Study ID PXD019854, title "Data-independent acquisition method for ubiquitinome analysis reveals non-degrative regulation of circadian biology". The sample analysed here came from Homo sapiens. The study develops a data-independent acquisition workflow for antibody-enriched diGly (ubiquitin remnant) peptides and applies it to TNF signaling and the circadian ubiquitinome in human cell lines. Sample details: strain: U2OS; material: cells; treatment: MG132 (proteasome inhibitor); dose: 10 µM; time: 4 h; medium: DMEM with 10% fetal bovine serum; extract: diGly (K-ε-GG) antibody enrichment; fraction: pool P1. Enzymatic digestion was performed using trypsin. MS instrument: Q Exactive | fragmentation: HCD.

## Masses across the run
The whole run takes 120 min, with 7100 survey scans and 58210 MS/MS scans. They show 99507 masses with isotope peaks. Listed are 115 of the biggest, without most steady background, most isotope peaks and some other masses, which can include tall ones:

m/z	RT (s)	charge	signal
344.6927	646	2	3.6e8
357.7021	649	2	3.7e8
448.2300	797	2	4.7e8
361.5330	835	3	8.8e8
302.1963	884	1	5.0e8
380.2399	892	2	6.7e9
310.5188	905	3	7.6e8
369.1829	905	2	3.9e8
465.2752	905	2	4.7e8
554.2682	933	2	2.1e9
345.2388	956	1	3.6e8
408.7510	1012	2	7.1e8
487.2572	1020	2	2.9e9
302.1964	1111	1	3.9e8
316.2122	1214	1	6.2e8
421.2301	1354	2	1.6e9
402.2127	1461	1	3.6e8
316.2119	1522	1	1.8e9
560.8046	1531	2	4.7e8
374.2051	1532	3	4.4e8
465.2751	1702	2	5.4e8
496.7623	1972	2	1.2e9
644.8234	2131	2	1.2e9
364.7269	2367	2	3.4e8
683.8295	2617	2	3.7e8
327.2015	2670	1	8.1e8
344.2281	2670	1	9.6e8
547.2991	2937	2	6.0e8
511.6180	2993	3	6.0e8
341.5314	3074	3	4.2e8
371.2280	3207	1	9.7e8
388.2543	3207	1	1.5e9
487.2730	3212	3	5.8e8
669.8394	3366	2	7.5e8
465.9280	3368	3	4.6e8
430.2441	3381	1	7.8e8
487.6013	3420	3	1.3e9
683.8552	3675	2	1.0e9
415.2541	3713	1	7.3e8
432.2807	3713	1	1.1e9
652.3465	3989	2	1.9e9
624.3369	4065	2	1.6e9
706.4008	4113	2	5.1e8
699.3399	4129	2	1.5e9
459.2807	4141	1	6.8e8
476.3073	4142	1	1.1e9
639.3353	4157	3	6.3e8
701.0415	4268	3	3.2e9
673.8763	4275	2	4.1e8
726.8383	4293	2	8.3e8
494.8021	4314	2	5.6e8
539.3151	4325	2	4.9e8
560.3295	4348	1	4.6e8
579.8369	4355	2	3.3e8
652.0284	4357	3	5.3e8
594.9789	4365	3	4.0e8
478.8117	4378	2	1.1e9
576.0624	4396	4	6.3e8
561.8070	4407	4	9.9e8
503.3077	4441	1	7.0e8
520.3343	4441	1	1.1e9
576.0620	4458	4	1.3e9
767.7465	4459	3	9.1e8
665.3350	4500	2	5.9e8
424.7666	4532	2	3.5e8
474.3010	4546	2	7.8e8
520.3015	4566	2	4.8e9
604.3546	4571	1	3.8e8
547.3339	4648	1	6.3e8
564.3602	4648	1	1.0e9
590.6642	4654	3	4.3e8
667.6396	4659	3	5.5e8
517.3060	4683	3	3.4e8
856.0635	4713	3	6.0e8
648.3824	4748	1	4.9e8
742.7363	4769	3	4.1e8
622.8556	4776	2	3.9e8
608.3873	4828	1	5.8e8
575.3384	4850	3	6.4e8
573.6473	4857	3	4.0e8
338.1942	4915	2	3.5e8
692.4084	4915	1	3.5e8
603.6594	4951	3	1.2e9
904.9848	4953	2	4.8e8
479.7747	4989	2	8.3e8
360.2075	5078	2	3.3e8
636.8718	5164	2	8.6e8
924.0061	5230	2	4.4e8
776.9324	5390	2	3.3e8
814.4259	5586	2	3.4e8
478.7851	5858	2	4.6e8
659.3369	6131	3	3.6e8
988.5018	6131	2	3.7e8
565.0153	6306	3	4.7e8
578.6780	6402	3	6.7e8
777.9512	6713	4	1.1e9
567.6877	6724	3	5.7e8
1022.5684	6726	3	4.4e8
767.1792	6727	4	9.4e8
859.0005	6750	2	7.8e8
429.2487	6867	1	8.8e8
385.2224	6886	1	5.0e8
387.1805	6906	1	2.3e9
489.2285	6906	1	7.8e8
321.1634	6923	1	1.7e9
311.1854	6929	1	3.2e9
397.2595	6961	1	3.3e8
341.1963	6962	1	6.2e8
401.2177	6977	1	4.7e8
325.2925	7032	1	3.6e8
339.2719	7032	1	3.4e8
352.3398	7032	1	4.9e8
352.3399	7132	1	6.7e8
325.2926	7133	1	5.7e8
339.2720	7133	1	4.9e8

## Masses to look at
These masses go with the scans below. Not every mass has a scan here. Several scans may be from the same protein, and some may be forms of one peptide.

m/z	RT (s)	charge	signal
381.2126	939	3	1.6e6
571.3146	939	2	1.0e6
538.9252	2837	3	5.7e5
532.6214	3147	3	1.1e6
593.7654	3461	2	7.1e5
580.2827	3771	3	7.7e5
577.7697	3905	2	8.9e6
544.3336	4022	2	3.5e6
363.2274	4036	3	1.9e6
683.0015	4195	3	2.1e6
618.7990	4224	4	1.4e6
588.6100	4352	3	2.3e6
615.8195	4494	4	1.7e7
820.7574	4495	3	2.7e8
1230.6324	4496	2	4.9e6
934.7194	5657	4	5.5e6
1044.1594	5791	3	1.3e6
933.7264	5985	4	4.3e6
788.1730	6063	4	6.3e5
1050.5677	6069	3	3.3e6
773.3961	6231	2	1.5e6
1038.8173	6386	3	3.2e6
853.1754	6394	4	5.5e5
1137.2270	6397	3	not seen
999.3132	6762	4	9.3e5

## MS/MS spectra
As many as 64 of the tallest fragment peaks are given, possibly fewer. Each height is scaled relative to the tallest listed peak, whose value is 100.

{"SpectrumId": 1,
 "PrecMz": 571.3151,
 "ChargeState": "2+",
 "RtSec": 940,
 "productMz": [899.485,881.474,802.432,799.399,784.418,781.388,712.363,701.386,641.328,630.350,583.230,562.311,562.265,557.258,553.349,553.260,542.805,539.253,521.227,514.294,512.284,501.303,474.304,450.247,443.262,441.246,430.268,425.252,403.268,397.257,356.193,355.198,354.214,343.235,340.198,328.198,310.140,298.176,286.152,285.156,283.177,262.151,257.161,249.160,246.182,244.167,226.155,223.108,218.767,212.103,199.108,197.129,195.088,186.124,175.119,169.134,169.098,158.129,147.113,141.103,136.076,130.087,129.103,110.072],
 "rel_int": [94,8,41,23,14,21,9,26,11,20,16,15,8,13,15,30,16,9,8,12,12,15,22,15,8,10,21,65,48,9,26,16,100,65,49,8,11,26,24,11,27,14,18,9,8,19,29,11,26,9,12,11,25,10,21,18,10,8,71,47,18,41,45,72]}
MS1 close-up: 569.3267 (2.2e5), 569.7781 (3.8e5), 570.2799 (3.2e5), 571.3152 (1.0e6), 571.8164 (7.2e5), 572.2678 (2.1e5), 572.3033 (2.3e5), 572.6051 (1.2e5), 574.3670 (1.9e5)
Best candidate: K(gg)PTAEASPVK, probability 99%
Fragment assignments:
129.103 → y1-H2O
130.087 → y1-NH3
147.113 → y1
246.182 → y2
340.198 → b2
343.235 → y3
355.198 → internal-ASPV
430.268 → y4
441.246 → b3
450.247 → y9++
501.303 → y5
512.284 → b4
557.258 → internal-PTAEAS
562.311 → p-H2O++
630.350 → y6
641.328 → b5
701.386 → y7
712.363 → b6
781.388 → b7-H2O
784.418 → y8-H2O
799.399 → b7
802.432 → y8
881.474 → y9-H2O
899.485 → y9

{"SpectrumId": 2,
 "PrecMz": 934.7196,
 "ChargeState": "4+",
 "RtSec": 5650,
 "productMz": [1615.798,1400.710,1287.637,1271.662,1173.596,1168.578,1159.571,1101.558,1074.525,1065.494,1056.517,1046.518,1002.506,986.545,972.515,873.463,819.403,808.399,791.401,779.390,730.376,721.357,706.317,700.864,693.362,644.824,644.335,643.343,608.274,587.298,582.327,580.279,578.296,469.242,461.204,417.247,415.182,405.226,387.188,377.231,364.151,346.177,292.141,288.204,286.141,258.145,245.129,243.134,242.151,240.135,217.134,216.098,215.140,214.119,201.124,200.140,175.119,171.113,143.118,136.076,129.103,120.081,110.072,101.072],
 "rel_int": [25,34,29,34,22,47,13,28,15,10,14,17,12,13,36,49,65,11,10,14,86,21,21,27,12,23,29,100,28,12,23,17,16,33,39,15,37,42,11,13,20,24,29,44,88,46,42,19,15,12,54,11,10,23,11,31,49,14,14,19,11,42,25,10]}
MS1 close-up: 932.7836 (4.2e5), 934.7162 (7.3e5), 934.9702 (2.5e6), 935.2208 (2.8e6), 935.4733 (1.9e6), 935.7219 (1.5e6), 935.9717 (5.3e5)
Best candidate: DGIEPGHIPGTVNIPFTDFLSQEGLEK(gg)SPEEIR, probability 99%
Fragment assignments:
101.072 → imm. Q
110.072 → imm. H
120.081 → imm. F
143.118 → internal-GI-CO
171.113 → internal-GI
175.119 → y1
201.124 → internal-TV
214.119 → internal-VN
215.140 → internal-IE-CO
216.098 → internal-SQ
217.134 → internal-PF-CO
243.134 → internal-IE
245.129 → internal-PF
258.145 → a3
286.141 → b3
288.204 → y2
292.141 → internal-PGH
346.177 → internal-PFT
364.151 → internal-FTD
387.188 → a4
405.226 → internal-PGHI
415.182 → b4
417.247 → y3
461.204 → internal-PFTD
469.242 → internal-PGTVN
578.296 → b12-H2O++
582.327 → internal-PGTVNI
587.298 → b12++
608.274 → internal-PFTDF
643.343 → y5
700.864 → b14++
706.317 → b7
721.357 → internal-PFTDFL
730.376 → y6
779.390 → y19+++
791.401 → a8
808.399 → y13++
819.403 → b8
972.515 → y7
1046.518 → y17++
1056.517 → b11-H2O
1074.525 → b11
1101.558 → y8
1159.571 → b22-H2O++
1168.578 → b22++
1173.596 → b12
1271.662 → y10
1287.637 → b13
1400.710 → b14
1615.798 → y13

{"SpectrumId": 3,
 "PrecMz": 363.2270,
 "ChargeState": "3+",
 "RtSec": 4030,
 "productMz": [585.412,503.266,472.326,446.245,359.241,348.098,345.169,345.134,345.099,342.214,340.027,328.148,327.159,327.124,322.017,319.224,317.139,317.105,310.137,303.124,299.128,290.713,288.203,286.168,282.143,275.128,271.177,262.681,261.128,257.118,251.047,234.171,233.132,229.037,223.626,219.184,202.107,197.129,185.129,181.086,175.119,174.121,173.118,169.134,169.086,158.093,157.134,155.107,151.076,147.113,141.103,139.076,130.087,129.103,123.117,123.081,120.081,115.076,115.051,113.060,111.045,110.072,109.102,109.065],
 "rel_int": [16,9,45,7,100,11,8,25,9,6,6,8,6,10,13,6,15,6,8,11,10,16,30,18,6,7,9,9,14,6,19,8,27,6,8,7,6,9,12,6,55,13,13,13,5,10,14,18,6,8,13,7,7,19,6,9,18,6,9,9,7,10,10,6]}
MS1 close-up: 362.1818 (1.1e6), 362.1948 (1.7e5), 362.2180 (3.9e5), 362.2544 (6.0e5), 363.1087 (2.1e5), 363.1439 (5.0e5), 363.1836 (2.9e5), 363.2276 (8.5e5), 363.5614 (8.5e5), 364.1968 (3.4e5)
Best candidate: M(ox)LK(gg)LLALR, probability 99%
Fragment assignments:
158.093 → y1-NH3
175.119 → y1
197.129 → b2-CH4SO
233.132 → a2
261.128 → b2
271.177 → y2-NH3
288.203 → y2
342.214 → y3-NH3
359.241 → y3
472.326 → y4
503.266 → b3
585.412 → y5

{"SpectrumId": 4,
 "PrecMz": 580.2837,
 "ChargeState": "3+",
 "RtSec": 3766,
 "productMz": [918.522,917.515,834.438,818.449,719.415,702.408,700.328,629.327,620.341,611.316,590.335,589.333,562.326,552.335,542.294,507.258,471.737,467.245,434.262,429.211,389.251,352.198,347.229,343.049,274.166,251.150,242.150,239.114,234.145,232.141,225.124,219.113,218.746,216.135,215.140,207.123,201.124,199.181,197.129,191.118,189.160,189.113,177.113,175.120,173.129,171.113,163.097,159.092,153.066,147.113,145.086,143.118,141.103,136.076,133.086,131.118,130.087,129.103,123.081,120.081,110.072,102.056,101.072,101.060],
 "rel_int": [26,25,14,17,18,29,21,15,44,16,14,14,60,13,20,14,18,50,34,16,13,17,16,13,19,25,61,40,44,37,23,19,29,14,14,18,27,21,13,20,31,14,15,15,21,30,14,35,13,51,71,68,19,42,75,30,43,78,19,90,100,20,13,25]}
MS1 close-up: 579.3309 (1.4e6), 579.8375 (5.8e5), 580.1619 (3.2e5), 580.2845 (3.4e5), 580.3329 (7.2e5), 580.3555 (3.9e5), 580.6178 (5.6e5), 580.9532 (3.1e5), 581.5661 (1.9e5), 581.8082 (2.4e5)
Best candidate: K(gg)GELSM(ox)EDVWSLSK, probability 99%
Fragment assignments:
102.056 → imm. E
129.103 → y1-H2O
130.087 → y1-NH3
147.113 → y1
159.092 → imm. W
216.135 → y2-H2O
234.145 → y2
347.229 → y3
429.211 → b3
434.262 → y4
542.294 → b4
611.316 → b5-H2O
620.341 → y5
629.327 → b5
719.415 → y6
834.438 → y7

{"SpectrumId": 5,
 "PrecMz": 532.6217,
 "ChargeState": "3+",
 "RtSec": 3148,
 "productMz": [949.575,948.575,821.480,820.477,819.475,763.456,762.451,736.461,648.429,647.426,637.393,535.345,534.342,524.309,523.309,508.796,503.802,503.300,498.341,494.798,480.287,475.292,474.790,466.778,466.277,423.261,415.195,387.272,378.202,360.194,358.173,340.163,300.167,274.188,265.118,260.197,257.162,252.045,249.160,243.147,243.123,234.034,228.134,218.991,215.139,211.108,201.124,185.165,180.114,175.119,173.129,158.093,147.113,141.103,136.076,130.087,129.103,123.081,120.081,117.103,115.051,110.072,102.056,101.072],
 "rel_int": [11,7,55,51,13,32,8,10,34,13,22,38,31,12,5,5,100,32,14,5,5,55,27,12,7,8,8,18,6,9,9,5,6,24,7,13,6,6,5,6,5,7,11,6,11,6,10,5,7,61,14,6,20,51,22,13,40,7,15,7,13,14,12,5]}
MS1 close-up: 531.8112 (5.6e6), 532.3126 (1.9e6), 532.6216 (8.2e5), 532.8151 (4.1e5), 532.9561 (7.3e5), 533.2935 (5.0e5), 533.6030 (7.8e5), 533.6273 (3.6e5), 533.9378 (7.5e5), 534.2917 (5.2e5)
Best candidate: VQK(gg)M(ox)NEVLTYIK, probability 90%
Fragment assignments:
101.072 → imm. Q
102.056 → imm. E
129.103 → y1-H2O
130.087 → y1-NH3
136.076 → imm. Y
147.113 → y1
211.108 → b2-NH3
228.134 → b2
260.197 → y2
423.261 → y3
524.309 → y4
637.393 → y5
736.461 → y6

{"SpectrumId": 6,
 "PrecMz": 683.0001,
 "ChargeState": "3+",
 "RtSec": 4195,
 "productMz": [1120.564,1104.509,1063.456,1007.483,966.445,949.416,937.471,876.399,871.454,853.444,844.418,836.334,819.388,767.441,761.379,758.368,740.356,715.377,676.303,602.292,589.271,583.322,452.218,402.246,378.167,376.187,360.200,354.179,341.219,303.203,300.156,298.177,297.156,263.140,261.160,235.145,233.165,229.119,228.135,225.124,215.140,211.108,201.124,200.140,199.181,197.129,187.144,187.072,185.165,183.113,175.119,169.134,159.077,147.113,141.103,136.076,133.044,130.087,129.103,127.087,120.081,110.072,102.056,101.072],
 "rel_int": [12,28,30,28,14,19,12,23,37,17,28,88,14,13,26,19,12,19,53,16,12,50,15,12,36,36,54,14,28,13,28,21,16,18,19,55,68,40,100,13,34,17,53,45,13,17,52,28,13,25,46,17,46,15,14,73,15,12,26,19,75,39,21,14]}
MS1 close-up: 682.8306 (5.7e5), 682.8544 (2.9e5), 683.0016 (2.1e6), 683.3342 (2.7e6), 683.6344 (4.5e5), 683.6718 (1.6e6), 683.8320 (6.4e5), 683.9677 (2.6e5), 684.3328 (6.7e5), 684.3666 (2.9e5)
Best candidate: EK(gg)SLGELINIC(cam)SNDGQR, probability 99%
Fragment assignments:
101.072 → imm. Q
102.056 → a1
133.044 → imm. C(cam)
175.119 → y1
300.156 → internal-LGE
341.219 → internal-LIN
354.179 → b2-H2O
360.200 → y3
589.271 → y5
676.303 → y6
740.356 → b6-H2O
758.368 → b6
836.334 → y7
853.444 → b7-H2O
871.454 → b7
949.416 → y8
1063.456 → y9

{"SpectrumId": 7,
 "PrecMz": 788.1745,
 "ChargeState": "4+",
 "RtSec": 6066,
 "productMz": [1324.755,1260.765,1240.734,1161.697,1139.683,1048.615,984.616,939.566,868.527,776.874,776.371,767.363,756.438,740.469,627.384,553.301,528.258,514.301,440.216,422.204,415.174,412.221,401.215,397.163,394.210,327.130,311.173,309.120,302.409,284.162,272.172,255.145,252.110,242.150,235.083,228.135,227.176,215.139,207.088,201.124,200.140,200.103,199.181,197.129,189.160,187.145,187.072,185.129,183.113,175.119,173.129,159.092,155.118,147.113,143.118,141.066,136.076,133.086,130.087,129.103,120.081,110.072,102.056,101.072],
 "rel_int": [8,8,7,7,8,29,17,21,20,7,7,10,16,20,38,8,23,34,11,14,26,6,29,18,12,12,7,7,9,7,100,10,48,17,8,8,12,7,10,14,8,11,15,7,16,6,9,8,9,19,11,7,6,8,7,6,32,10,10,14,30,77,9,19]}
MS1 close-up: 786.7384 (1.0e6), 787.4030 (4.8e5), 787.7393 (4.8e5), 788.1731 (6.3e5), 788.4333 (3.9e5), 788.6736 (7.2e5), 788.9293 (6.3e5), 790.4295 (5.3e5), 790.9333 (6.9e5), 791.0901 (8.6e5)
Best candidate: EGASILIHGTEGTDSTLQVTSLAQIILEPR, probability 90%
Fragment assignments:
101.072 → imm. Q
102.056 → a1
110.072 → imm. H
173.129 → internal-SI-CO
175.119 → y1
183.113 → internal-SI-H2O
185.129 → internal-LA
187.072 → b2
187.145 → internal-TL-CO
197.129 → internal-TL-H2O
199.181 → internal-IL-CO
200.103 → internal-AQ
200.140 → internal-QV-CO
201.124 → internal-SI
215.139 → internal-TL
227.176 → internal-IL
228.135 → internal-QV
242.150 → internal-LQ
255.145 → y2-NH3
272.172 → y2
327.130 → b4-H2O
401.215 → y3
440.216 → b5-H2O
514.301 → y4
553.301 → b6-H2O
627.384 → y5
740.469 → y6
776.371 → b16-H2O++
776.874 → b16-H2O++ M+1
868.527 → y7
939.566 → y8
1139.683 → y10
1240.734 → y11

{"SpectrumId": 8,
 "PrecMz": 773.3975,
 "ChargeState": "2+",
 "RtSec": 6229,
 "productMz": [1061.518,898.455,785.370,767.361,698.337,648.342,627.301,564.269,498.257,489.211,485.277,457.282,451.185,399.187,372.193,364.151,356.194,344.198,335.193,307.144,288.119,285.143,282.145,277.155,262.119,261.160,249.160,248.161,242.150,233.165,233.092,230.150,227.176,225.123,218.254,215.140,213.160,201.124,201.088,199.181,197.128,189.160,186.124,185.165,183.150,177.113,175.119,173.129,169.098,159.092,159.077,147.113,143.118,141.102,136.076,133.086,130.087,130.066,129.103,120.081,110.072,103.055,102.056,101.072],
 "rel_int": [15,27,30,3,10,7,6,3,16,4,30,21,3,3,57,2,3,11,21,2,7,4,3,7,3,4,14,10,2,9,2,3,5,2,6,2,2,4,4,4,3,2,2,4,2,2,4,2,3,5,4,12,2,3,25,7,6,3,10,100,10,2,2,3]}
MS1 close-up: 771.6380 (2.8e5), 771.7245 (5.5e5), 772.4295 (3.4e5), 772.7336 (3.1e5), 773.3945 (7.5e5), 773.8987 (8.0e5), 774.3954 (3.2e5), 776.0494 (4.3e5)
Best candidate: (pyro)-QLFLYLSAEYSTK, probability 99%
Fragment assignments:
101.072 → imm. Q
102.056 → imm. E
120.081 → imm. F
129.103 → y1-H2O
130.087 → y1-NH3
136.076 → imm. Y
147.113 → y1
159.077 → internal-SA
173.129 → internal-LS-CO
197.128 → a2
201.088 → internal-AE
201.124 → internal-LS
225.123 → b2
230.150 → y2-H2O
233.165 → internal-LF-CO
248.161 → y2
249.160 → internal-LY-CO
261.160 → internal-LF
277.155 → internal-LY
288.119 → internal-SAE
335.193 → y3
344.198 → a3
364.151 → internal-AEY
372.193 → b3
451.185 → internal-SAEY
457.282 → a4
485.277 → b4
498.257 → y4
627.301 → y5
648.342 → b5
698.337 → y6
767.361 → y7-H2O
785.370 → y7
898.455 → y8
1061.518 → y9

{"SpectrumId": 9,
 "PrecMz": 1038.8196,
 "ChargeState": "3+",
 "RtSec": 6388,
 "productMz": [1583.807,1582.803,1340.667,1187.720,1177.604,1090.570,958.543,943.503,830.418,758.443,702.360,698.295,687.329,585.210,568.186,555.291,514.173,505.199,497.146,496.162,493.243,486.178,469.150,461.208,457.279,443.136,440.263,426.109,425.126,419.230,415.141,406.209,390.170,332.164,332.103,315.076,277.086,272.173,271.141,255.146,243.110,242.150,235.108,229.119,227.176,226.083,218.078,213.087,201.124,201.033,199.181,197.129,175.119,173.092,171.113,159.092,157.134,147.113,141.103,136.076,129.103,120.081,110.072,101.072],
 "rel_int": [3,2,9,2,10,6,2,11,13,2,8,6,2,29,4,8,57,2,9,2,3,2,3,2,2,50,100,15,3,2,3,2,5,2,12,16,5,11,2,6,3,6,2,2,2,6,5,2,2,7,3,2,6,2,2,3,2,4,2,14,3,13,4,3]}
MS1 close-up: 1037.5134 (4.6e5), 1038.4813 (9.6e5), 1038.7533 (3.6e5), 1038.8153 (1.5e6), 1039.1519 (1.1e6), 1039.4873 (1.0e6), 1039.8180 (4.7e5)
Best candidate: C(cam)GNQAAIMELDDTLK(gg)YSFLQFDPAPR, probability 90%
Fragment assignments:
101.072 → imm. Q
120.081 → imm. F
136.076 → imm. Y
175.119 → y1
201.124 → internal-LD-CO
213.087 → internal-DP
229.119 → internal-LD
235.108 → internal-SF
242.150 → internal-LQ
243.110 → internal-NQ
255.146 → y2-NH3
271.141 → internal-QAA
272.173 → y2
315.076 → b3-NH3
332.103 → b3
406.209 → internal-K(gg)Y
440.263 → y4
443.136 → b4-NH3
457.279 → internal-TLK(gg)
493.243 → internal-K(gg)YS
514.173 → b5-NH3
555.291 → y5
585.210 → b6-NH3
698.295 → b7-NH3
702.360 → y6
830.418 → y7
943.503 → y8
1090.570 → y9
1177.604 → y10
1340.667 → y11
1582.803 → y12
1583.807 → y12 M+1

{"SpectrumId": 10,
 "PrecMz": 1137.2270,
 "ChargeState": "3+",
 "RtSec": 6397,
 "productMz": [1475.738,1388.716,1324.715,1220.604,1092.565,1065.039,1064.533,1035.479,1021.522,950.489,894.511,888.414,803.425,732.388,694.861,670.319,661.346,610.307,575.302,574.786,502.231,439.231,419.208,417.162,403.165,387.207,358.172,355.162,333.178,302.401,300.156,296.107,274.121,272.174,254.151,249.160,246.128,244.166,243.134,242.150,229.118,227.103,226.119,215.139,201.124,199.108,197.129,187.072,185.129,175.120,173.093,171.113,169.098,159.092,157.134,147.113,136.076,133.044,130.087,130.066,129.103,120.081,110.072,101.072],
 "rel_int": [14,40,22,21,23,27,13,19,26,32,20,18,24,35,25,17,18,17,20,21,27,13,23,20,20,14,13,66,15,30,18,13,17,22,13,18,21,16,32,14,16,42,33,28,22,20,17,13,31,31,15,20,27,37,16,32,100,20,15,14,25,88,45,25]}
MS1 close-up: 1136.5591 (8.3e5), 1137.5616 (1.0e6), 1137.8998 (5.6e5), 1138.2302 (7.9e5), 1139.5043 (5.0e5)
Best candidate: PEQFSVAEFLAVTAEDLSSPAGAAAFAAK(gg)M(ox)PR, probability 99%
Fragment assignments:
101.072 → imm. Q
120.081 → imm. F
175.120 → y1
199.108 → a2
226.119 → internal-PAG
227.103 → b2
272.174 → y2
300.156 → internal-VAE
355.162 → b3
417.162 → internal-TAED
419.208 → y3
439.231 → internal-PAGAAA
502.231 → b4
661.346 → y4
670.319 → b6-H2O
694.861 → y13++
732.388 → y5
803.425 → y6
888.414 → b8
950.489 → y7
1021.522 → y8
1035.479 → b9
1092.565 → y9
1324.715 → y13-CH4SO
1388.716 → y13
1475.738 → y14

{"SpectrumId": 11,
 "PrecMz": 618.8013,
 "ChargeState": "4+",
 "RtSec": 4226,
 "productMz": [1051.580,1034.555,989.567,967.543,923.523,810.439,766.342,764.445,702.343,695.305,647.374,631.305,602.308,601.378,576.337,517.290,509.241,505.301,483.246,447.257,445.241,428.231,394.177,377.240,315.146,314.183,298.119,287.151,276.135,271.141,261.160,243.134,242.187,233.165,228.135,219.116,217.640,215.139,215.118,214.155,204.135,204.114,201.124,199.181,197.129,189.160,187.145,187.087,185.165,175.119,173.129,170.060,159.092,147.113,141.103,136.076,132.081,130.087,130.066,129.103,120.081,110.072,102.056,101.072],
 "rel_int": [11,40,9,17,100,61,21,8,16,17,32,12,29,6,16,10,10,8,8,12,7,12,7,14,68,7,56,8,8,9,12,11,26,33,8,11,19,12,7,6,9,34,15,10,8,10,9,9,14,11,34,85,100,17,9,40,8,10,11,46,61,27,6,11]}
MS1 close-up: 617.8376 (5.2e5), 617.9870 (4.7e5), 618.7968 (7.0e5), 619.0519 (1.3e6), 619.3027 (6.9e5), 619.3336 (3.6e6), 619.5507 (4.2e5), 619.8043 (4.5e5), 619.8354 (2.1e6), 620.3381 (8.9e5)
Best candidate: IFQLHM(ox)C(cam)EYLLK(gg)AGESQM(ox)K, probability 90%
Fragment assignments:
101.072 → imm. Q
102.056 → imm. E
110.072 → imm. H
120.081 → imm. F
129.103 → y1-H2O
130.087 → y1-NH3
136.076 → imm. Y
147.113 → y1
233.165 → a2
261.160 → b2
445.241 → y4-CH4SO
509.241 → y4
631.305 → y6-CH4SO
695.305 → y6
702.343 → y7-CH4SO
766.342 → y7

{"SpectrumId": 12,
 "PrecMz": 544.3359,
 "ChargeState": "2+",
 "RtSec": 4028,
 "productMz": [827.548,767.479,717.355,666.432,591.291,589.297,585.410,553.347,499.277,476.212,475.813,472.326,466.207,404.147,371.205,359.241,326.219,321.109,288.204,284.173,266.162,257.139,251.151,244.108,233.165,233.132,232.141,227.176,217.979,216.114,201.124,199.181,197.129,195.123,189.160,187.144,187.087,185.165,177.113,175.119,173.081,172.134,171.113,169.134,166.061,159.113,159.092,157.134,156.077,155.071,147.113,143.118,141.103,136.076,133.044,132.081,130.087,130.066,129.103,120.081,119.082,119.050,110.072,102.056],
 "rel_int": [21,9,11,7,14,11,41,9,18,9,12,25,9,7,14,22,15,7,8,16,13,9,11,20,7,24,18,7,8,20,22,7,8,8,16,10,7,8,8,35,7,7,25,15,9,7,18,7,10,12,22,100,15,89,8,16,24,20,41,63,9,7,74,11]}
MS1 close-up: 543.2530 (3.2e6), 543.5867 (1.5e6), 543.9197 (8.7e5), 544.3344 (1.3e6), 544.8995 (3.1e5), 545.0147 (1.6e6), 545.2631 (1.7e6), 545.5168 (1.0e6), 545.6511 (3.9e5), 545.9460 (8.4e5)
Same neutral mass as scan 3, in a different charge state and at about the same time. Recurring here: that scan's y1, y2, y3, y4 and y5.
Best candidate: M(ox)LK(gg)LLALR, probability 99%
Fragment assignments:
175.119 → y1
197.129 → b2-CH4SO
233.132 → a2
288.204 → y2
359.241 → y3
472.326 → y4
585.410 → y5
827.548 → y6

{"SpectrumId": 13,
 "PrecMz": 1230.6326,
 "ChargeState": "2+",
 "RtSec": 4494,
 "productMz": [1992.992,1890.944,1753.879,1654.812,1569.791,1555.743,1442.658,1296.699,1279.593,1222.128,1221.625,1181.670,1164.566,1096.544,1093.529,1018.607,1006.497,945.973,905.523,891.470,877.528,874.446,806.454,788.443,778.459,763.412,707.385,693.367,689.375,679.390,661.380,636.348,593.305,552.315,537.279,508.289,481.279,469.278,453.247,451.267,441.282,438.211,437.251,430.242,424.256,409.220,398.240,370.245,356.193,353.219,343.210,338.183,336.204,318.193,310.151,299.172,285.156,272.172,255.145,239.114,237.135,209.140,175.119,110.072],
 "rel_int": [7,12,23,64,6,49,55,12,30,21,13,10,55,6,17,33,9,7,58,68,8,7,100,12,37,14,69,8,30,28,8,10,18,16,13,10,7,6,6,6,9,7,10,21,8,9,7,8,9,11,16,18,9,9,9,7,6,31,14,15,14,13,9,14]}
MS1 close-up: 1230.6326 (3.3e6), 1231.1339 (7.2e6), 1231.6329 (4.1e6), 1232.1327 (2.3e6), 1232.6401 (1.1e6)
Best candidate: LGVGAATHVVIYDASDQGLYSAPR, probability 99%
Fragment assignments:
110.072 → imm. H
175.119 → y1
209.140 → internal-HV-CO
237.135 → internal-HV
239.114 → internal-TH
255.145 → y2-NH3
272.172 → y2
285.156 → internal-GVGA
299.172 → internal-QGL
310.151 → internal-ATH
336.204 → internal-HVV
338.183 → internal-THV
343.210 → y3
370.245 → a5
398.240 → b5
409.220 → internal-ATHV
430.242 → y4
437.251 → internal-THVV
441.282 → a6
451.267 → b6-H2O
469.278 → b6
552.315 → b7-H2O
593.305 → y5
679.390 → a8
689.375 → b8-H2O
707.385 → b8
763.412 → y7
778.459 → a9
788.443 → b9-H2O
806.454 → b9
874.446 → y8-NH3
877.528 → a10
891.470 → y8
905.523 → b10
945.973 → y17++
1006.497 → y9
1018.607 → b11
1093.529 → y10
1164.566 → y11
1181.670 → b12
1221.625 → p-H2O++
1222.128 → p-NH3++
1279.593 → y12
1296.699 → b13
1442.658 → y13
1555.743 → y14
1569.791 → b16
1654.812 → y15
1753.879 → y16
1890.944 → y17

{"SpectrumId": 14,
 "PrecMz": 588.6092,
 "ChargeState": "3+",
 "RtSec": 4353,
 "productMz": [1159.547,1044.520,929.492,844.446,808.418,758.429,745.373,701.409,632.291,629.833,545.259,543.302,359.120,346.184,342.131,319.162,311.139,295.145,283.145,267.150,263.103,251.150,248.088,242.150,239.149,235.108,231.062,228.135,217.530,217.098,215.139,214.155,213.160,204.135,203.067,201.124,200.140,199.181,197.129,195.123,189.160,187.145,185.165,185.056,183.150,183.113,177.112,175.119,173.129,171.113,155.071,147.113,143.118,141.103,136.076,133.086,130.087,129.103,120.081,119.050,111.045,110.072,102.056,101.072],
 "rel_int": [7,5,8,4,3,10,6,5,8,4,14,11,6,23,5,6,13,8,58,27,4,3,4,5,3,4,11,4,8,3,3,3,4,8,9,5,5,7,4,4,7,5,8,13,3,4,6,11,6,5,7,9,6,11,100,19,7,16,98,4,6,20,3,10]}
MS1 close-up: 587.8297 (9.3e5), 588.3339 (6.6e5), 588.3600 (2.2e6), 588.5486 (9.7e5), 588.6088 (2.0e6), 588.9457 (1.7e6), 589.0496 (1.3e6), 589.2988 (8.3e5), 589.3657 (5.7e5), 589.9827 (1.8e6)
Best candidate: YFFFDDGNGLK(gg)GNR, probability 99%
Fragment assignments:
120.081 → imm. F
136.076 → imm. Y
143.118 → internal-GL-CO
171.113 → internal-GL
175.119 → y1
203.067 → internal-DD-CO
231.062 → internal-DD
235.108 → internal-FD-CO
263.103 → internal-FD
267.150 → internal-FF-CO
283.145 → a2
295.145 → internal-FF
311.139 → b2
346.184 → y3
701.409 → y5
758.429 → y6
929.492 → y8
1044.520 → y9
1159.547 → y10

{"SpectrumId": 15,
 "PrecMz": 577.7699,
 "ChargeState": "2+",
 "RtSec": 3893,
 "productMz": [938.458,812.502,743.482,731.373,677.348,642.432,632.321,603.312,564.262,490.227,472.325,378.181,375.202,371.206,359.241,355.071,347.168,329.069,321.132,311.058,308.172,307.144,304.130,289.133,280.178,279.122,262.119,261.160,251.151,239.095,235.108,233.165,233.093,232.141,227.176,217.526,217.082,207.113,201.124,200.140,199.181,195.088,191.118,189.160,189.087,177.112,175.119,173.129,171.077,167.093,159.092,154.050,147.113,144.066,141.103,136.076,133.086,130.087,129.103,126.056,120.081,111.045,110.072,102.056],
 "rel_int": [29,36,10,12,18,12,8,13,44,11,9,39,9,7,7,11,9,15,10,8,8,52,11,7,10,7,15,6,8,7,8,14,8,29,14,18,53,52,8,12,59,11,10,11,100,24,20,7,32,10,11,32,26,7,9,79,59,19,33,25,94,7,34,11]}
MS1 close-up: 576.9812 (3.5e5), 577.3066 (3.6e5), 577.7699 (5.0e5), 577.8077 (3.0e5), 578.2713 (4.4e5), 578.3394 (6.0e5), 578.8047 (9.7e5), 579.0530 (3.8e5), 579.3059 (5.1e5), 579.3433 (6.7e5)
Best candidate: SEGGFIWAC(cam)K, probability 99%
Fragment assignments:
102.056 → imm. E
120.081 → imm. F
129.103 → y1-H2O
130.087 → y1-NH3
147.113 → y1
159.092 → imm. W
189.087 → a2
217.082 → b2
262.119 → internal-GGF
289.133 → y2-H2O
307.144 → y2
371.206 → internal-IWA
375.202 → internal-GGFI
378.181 → y3
564.262 → y4
677.348 → y5
938.458 → y8

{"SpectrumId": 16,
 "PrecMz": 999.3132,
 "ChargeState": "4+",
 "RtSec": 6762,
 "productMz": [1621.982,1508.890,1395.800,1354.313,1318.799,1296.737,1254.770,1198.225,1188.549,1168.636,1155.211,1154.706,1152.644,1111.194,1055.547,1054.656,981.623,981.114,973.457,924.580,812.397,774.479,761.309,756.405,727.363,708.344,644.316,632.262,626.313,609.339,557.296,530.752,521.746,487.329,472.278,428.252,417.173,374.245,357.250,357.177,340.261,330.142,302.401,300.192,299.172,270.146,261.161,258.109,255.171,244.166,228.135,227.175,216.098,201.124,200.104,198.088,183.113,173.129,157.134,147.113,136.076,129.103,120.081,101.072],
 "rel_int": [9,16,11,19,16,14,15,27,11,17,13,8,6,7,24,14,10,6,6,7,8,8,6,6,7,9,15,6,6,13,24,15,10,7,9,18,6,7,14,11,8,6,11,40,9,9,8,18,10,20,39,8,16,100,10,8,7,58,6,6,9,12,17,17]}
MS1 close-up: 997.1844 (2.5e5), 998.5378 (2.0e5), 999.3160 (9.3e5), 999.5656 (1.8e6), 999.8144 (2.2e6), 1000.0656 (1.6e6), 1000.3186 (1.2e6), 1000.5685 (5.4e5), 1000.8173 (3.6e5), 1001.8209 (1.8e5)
Best candidate: SLVQESTGGNSQVAGAISSLFILLIIVKLGELFHDLPK, probability 99%
Fragment assignments:
101.072 → imm. Q
120.081 → imm. F
129.103 → y1-H2O
147.113 → y1
173.129 → a2
183.113 → b2-H2O
198.088 → internal-SQ-H2O
200.104 → internal-AGA
201.124 → b2
216.098 → internal-SQ
227.175 → internal-IL
228.135 → internal-VQ
244.166 → y2
258.109 → internal-QE
261.161 → internal-LF
299.172 → internal-QVA
300.192 → b3
330.142 → internal-NSQ
340.261 → internal-ILL
357.177 → internal-VQE
357.250 → y3
374.245 → internal-LFI
428.252 → b4
472.278 → y4
487.329 → internal-LFIL
557.296 → b5
609.339 → y5
626.313 → b6-H2O
727.363 → b7-H2O
756.405 → y6
924.580 → y16++
973.457 → b10
981.114 → y17++
981.623 → y17++ M+1
1054.656 → y18++
1055.547 → y9
1111.194 → y19++
1154.706 → y20++
1155.211 → y20++ M+1
1168.636 → y10
1188.549 → b12
1198.225 → y21++
1254.770 → y22++
1296.737 → y11
1318.799 → y24++
1354.313 → y25++
1395.800 → y12
1508.890 → y13
1621.982 → y14

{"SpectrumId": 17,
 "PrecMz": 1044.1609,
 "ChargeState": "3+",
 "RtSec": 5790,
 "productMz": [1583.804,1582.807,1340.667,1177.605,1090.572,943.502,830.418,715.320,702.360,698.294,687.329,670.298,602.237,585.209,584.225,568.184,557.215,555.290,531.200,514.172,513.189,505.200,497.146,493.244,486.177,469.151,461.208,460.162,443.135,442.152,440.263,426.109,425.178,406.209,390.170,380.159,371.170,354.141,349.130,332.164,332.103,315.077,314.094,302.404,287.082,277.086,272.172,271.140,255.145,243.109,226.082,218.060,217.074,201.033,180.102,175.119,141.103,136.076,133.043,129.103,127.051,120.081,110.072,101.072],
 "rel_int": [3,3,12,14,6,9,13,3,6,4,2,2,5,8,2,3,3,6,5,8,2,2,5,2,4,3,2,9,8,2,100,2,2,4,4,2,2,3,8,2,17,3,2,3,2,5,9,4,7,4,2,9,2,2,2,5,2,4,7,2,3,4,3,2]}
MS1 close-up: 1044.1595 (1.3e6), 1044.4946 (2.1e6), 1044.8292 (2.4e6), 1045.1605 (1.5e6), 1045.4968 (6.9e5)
Against scan 9, this peptide measures about 16.02 Da heavier. The peaks in common include that scan's y5, y6, y7, y8, y9, y10, y11 and y12.
Best candidate: C(cam)GNQAAIM(ox)ELDDTLK(gg)YSFLQFDPAPR, probability 99%
Fragment assignments:
101.072 → imm. Q
120.081 → imm. F
133.043 → a1
136.076 → imm. Y
175.119 → y1
218.060 → b2
243.109 → internal-NQ
255.145 → y2-NH3
271.140 → internal-QAA
272.172 → y2
277.086 → internal-M(ox)E
314.094 → b3-H2O
315.077 → b3-NH3
332.103 → b3
332.164 → internal-AIM(ox)
371.170 → internal-GNQA
390.170 → internal-IM(ox)E
406.209 → internal-K(gg)Y
440.263 → y4
442.152 → b4-H2O
443.135 → b4-NH3
460.162 → b4
461.208 → internal-AIM(ox)E
493.244 → internal-K(gg)YS
505.200 → internal-M(ox)ELD
513.189 → b5-H2O
514.172 → b5-NH3
531.200 → b5
555.290 → y5
584.225 → b6-H2O
585.209 → b6-NH3
602.237 → b6
687.329 → a7
698.294 → b7-NH3
702.360 → y6
715.320 → b7
830.418 → y7
943.502 → y8
1090.572 → y9
1177.605 → y10
1340.667 → y11
1582.807 → y12
1583.804 → y12 M+1

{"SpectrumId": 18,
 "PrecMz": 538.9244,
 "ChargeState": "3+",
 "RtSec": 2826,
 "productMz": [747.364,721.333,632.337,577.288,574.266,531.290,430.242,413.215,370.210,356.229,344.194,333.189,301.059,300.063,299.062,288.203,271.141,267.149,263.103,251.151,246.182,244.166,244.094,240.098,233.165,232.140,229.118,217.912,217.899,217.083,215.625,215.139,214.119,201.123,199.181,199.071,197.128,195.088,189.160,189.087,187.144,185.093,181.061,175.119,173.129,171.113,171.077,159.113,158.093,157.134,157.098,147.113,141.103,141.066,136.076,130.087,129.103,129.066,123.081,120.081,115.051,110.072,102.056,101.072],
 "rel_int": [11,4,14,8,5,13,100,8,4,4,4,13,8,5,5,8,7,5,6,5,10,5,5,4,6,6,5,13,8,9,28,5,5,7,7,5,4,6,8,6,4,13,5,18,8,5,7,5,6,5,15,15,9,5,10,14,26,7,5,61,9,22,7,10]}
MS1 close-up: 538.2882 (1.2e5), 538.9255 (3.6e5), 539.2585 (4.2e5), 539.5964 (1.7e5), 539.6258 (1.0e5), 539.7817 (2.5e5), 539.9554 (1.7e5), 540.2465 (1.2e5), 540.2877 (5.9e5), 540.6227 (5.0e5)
Best candidate: SPM(ox)K(gg)FFDTTPTGR, probability 99%
Fragment assignments:
120.081 → imm. F
157.098 → a2
158.093 → y1-NH3
175.119 → y1
185.093 → b2
189.087 → internal-DT-CO
199.071 → internal-DT-H2O
215.625 → y4++
217.083 → internal-DT
232.140 → y2
263.103 → internal-FD
333.189 → y3
413.215 → y4-NH3
430.242 → y4
531.290 → y5
574.266 → b4
632.337 → y6
721.333 → b5
747.364 → y7

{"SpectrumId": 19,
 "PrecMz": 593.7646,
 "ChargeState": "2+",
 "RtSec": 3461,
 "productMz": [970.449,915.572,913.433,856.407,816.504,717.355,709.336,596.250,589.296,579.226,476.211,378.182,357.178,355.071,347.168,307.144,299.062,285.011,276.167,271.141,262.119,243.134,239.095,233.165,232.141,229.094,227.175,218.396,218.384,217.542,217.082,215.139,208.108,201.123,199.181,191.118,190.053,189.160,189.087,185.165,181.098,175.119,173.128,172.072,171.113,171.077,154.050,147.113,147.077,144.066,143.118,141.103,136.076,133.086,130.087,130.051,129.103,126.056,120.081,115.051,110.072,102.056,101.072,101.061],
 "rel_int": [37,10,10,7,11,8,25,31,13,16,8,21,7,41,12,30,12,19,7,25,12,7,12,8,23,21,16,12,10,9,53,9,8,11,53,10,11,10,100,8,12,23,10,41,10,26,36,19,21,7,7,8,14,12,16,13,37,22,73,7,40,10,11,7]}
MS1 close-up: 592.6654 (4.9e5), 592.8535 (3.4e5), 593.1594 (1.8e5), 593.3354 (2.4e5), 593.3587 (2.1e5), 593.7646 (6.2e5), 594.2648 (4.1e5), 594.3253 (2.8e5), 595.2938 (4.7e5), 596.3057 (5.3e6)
Compared with scan 15, the neutral mass is about 31.99 Da heavier. Recurring here: that scan's b2, y1, y2 and y3. Shifted by that mass: scan 15's y4 to 596.250, y5 to 709.336, y8 to 970.449.
Best candidate: SEGGFIW(diox)AC(cam)K, probability 90%
Fragment assignments:
102.056 → imm. E
120.081 → imm. F
129.103 → y1-H2O
130.087 → y1-NH3
147.113 → y1
189.087 → a2
217.082 → b2
262.119 → internal-GGF
307.144 → y2
378.182 → y3
579.226 → y4-NH3
596.250 → y4
709.336 → y5
856.407 → y6
913.433 → y7
970.449 → y8

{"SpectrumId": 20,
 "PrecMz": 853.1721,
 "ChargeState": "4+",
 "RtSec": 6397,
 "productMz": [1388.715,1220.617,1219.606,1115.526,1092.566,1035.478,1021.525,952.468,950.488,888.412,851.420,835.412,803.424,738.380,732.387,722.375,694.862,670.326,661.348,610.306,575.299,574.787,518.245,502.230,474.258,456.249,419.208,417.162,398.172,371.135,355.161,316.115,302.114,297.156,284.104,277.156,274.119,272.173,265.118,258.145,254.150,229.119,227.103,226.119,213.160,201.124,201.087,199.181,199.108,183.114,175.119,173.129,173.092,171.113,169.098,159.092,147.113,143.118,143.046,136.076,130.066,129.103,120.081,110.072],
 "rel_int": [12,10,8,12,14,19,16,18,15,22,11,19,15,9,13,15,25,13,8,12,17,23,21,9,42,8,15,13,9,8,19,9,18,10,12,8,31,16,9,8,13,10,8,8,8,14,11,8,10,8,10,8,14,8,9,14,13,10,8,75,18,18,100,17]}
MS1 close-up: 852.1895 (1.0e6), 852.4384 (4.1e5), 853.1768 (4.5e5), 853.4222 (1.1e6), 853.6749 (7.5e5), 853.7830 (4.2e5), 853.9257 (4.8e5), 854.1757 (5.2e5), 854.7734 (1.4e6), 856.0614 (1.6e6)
Same neutral mass as scan 10, at another charge and at about the same time. The peaks in common include scan 10's y4, y5, y6, y7, y8, y9, y13 and y13++.
Best candidate: PEQFSVAEFLAVTAEDLSSPAGAAAFAAK(gg)M(ox)PR, probability 99%
Fragment assignments:
120.081 → imm. F
175.119 → y1
199.108 → a2
226.119 → internal-PAG
227.103 → b2
258.145 → internal-SVA
272.173 → y2
297.156 → internal-PAGA
316.115 → internal-AED
355.161 → b3
417.162 → internal-TAED
419.208 → y3
502.230 → b4
661.348 → y4
670.326 → b6-H2O
694.862 → y13++
732.387 → y5
738.380 → y14++
803.424 → y6
888.412 → b8
950.488 → y7
1021.525 → y8
1035.478 → b9
1092.566 → y9
1219.606 → b11
1220.617 → y11
1388.715 → y13

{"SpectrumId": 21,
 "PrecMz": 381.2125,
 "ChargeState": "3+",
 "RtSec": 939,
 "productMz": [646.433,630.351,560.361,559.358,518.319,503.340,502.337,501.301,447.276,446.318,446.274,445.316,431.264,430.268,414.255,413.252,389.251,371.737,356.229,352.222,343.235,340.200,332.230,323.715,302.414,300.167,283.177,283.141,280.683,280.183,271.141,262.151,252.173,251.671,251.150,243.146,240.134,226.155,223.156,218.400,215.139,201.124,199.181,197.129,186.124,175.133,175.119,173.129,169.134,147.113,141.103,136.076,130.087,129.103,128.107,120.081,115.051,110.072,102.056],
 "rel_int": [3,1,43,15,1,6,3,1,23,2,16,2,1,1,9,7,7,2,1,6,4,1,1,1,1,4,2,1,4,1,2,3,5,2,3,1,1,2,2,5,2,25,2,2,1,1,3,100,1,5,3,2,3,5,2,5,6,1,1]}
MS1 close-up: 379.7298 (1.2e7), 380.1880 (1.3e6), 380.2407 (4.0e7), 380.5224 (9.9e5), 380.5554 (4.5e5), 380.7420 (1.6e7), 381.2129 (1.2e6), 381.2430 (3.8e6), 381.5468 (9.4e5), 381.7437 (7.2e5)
The same neutral mass as scan 1, in a different charge state and at about the same time. The peaks in common include that scan's b2, y1, y3, y4, y5 and y6.
Best candidate: K(gg)PTAEASPVK, probability 90%
Fragment assignments:
102.056 → imm. E
129.103 → y1-H2O
130.087 → y1-NH3
147.113 → y1
340.200 → b2
343.235 → y3
413.252 → a3
430.268 → y4
501.301 → y5
630.351 → y6

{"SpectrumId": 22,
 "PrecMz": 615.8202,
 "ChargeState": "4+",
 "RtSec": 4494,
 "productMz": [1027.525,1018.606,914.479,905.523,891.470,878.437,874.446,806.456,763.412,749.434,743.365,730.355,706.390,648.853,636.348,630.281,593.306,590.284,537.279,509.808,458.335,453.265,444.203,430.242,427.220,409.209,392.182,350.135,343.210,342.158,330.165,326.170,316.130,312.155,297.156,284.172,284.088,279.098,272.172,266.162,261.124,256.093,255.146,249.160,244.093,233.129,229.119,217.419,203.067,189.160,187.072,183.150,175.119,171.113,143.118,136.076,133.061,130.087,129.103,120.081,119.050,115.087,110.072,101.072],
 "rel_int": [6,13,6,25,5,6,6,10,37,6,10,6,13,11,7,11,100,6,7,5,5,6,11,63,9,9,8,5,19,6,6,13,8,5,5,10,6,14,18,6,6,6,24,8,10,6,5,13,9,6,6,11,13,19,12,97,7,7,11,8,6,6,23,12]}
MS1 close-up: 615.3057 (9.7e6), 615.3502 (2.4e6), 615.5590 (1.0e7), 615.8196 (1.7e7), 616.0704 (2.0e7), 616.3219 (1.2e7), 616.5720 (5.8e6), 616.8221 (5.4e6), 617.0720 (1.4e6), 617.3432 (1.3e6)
The same neutral mass as scan 13, in a different charge state and at about the same time. Recurring here: that scan's b11, y1, y2, y3, y4, y5, y7 and y8.
Best candidate: LGVGAATHVVIYDASDQGLYSAPR, probability 99%
Fragment assignments:
101.072 → imm. Q
110.072 → imm. H
136.076 → imm. Y
143.118 → a2
171.113 → b2
175.119 → y1
187.072 → internal-DA
203.067 → internal-SD
244.093 → internal-DQ
255.146 → y2-NH3
272.172 → y2
279.098 → internal-YD
297.156 → y5++
343.210 → y3
350.135 → internal-YDA
392.182 → internal-IYD
430.242 → y4
453.265 → b10++
509.808 → b11++
593.306 → y5
648.853 → b13++
706.390 → y6
763.412 → y7
806.456 → b9
874.446 → y8-NH3
891.470 → y8
905.523 → b10
1018.606 → b11

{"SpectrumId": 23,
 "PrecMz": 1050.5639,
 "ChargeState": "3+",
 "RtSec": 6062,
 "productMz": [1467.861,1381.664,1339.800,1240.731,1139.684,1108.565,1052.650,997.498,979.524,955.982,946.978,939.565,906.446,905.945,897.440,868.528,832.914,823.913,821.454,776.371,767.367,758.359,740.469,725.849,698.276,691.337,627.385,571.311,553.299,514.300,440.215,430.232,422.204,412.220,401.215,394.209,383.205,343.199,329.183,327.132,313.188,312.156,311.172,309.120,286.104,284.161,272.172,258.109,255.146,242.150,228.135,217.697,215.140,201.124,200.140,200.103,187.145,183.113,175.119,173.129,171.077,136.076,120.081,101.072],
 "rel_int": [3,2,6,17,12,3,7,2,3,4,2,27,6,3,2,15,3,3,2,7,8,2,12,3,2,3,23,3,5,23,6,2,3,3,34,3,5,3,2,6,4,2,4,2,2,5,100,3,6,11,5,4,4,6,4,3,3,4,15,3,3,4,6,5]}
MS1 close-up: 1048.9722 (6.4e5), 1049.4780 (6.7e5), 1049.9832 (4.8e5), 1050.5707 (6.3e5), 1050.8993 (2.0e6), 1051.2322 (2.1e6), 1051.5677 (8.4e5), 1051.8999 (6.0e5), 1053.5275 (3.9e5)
Same neutral mass as scan 7, in a different charge state and at about the same time. The peaks in common include that scan's y3, y4, y5, y6, y7, y8, y10 and y11.
Best candidate: EGASILIHGTEGTDSTLQVTSLAQIILEPR, probability 99%
Fragment assignments:
101.072 → imm. Q
173.129 → internal-SI-CO
175.119 → y1
183.113 → internal-SI-H2O
187.145 → internal-TL-CO
200.103 → internal-AQ
200.140 → internal-QV-CO
201.124 → internal-SI
215.140 → internal-TL
228.135 → internal-QV
242.150 → internal-LQ
255.146 → y2-NH3
258.109 → b3
272.172 → y2
311.172 → internal-QVT-H2O
313.188 → internal-LAQ
327.132 → b4-H2O
329.183 → internal-QVT
343.199 → internal-TLQ
383.205 → y3-H2O
401.215 → y3
430.232 → internal-STLQ
440.215 → b5-H2O
514.300 → y4
553.299 → b6-H2O
571.311 → b6
627.385 → y5
691.337 → b14++
725.849 → b15-H2O++
740.469 → y6
776.371 → b16-H2O++
821.454 → b8
832.914 → b17-H2O++
868.528 → y7
897.440 → b18-NH3++
905.945 → b18++
906.446 → b18++ M+1
939.565 → y8
979.524 → b10
997.498 → b20-NH3++
1052.650 → y9
1108.565 → b11
1139.684 → y10
1240.731 → y11
1339.800 → y12
1381.664 → b14
1467.861 → y13

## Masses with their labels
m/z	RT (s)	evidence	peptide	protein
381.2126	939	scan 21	K(gg)PTAEASPVK	C15orf39
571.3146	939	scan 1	K(gg)PTAEASPVK	C15orf39
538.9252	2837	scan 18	SPM(ox)K(gg)FFDTTPTGR	ABCC5
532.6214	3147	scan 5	VQK(gg)M(ox)NEVLTYIK	ABCC5
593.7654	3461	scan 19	SEGGFIW(diox)AC(cam)K	IDH1
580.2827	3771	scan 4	K(gg)GELSM(ox)EDVWSLSK	ABCC5
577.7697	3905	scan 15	SEGGFIWAC(cam)K	IDH1
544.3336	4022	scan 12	M(ox)LK(gg)LLALR	C15orf39
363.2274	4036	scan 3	M(ox)LK(gg)LLALR	C15orf39
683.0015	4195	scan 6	EK(gg)SLGELINIC(cam)SNDGQR	ABCC5
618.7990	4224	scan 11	IFQLHM(ox)C(cam)EYLLK(gg)AGESQM(ox)K	ASAP3
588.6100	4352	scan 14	YFFFDDGNGLK(gg)GNR	SPCS3
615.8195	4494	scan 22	LGVGAATHVVIYDASDQGLYSAPR	MPST
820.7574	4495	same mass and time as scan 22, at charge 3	LGVGAATHVVIYDASDQGLYSAPR	MPST
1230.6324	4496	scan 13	LGVGAATHVVIYDASDQGLYSAPR	MPST
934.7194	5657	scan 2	DGIEPGHIPGTVNIPFTDFLSQEGLEK(gg)SPEEIR	MPST
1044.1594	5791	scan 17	C(cam)GNQAAIM(ox)ELDDTLK(gg)YSFLQFDPAPR	PPP2CA (or a close relative)
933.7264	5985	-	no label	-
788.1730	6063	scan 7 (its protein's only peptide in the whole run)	EGASILIHGTEGTDSTLQVTSLAQIILEPR	MTMR9 (rests on one peptide)
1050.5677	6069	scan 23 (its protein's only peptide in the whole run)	EGASILIHGTEGTDSTLQVTSLAQIILEPR	MTMR9 (rests on one peptide)
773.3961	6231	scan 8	(pyro)-QLFLYLSAEYSTK	SPCS3
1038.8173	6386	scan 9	C(cam)GNQAAIMELDDTLK(gg)YSFLQFDPAPR	PPP2CA (or a close relative)
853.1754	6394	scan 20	PEQFSVAEFLAVTAEDLSSPAGAAAFAAK(gg)M(ox)PR	ASAP3
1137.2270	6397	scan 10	PEQFSVAEFLAVTAEDLSSPAGAAAFAAK(gg)M(ox)PR	ASAP3
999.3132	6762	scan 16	SLVQESTGGNSQVAGAISSLFILLIIVKLGELFHDLPK	SLC26A6

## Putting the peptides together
- Scans 1, 3, 12 and 21: 2 peptides of Uncharacterized protein C15orf39 (C15orf39, Q6ZRI6). These scans cover residues 580-589 and 896-903 of its 1047 residues.
- Scans 2, 13 and 22: 2 peptides of 3-mercaptopyruvate sulfurtransferase (MPST, P25325). These scans cover residues 89-112 and 198-230 of its 297 residues.
- Scans 4, 5, 6 and 18: 4 peptides of ATP-binding cassette sub-family C member 5 (ABCC5, O15440). These scans cover residues 125-138, 270-286, 355-366 and 958-970 of its 1437 residues.
- Scans 8 and 14: 2 peptides of Signal peptidase complex subunit 3 (SPCS3, P61009). These scans cover residues 84-96 and 127-140 of its 180 residues.
- Scans 10, 11 and 20: 2 peptides of Arf-GAP with SH3 domain, ANK repeat and PH domain-containing protein 3 (ASAP3, Q8TDY4). These scans cover residues 2-33 and 188-206 of its 903 residues.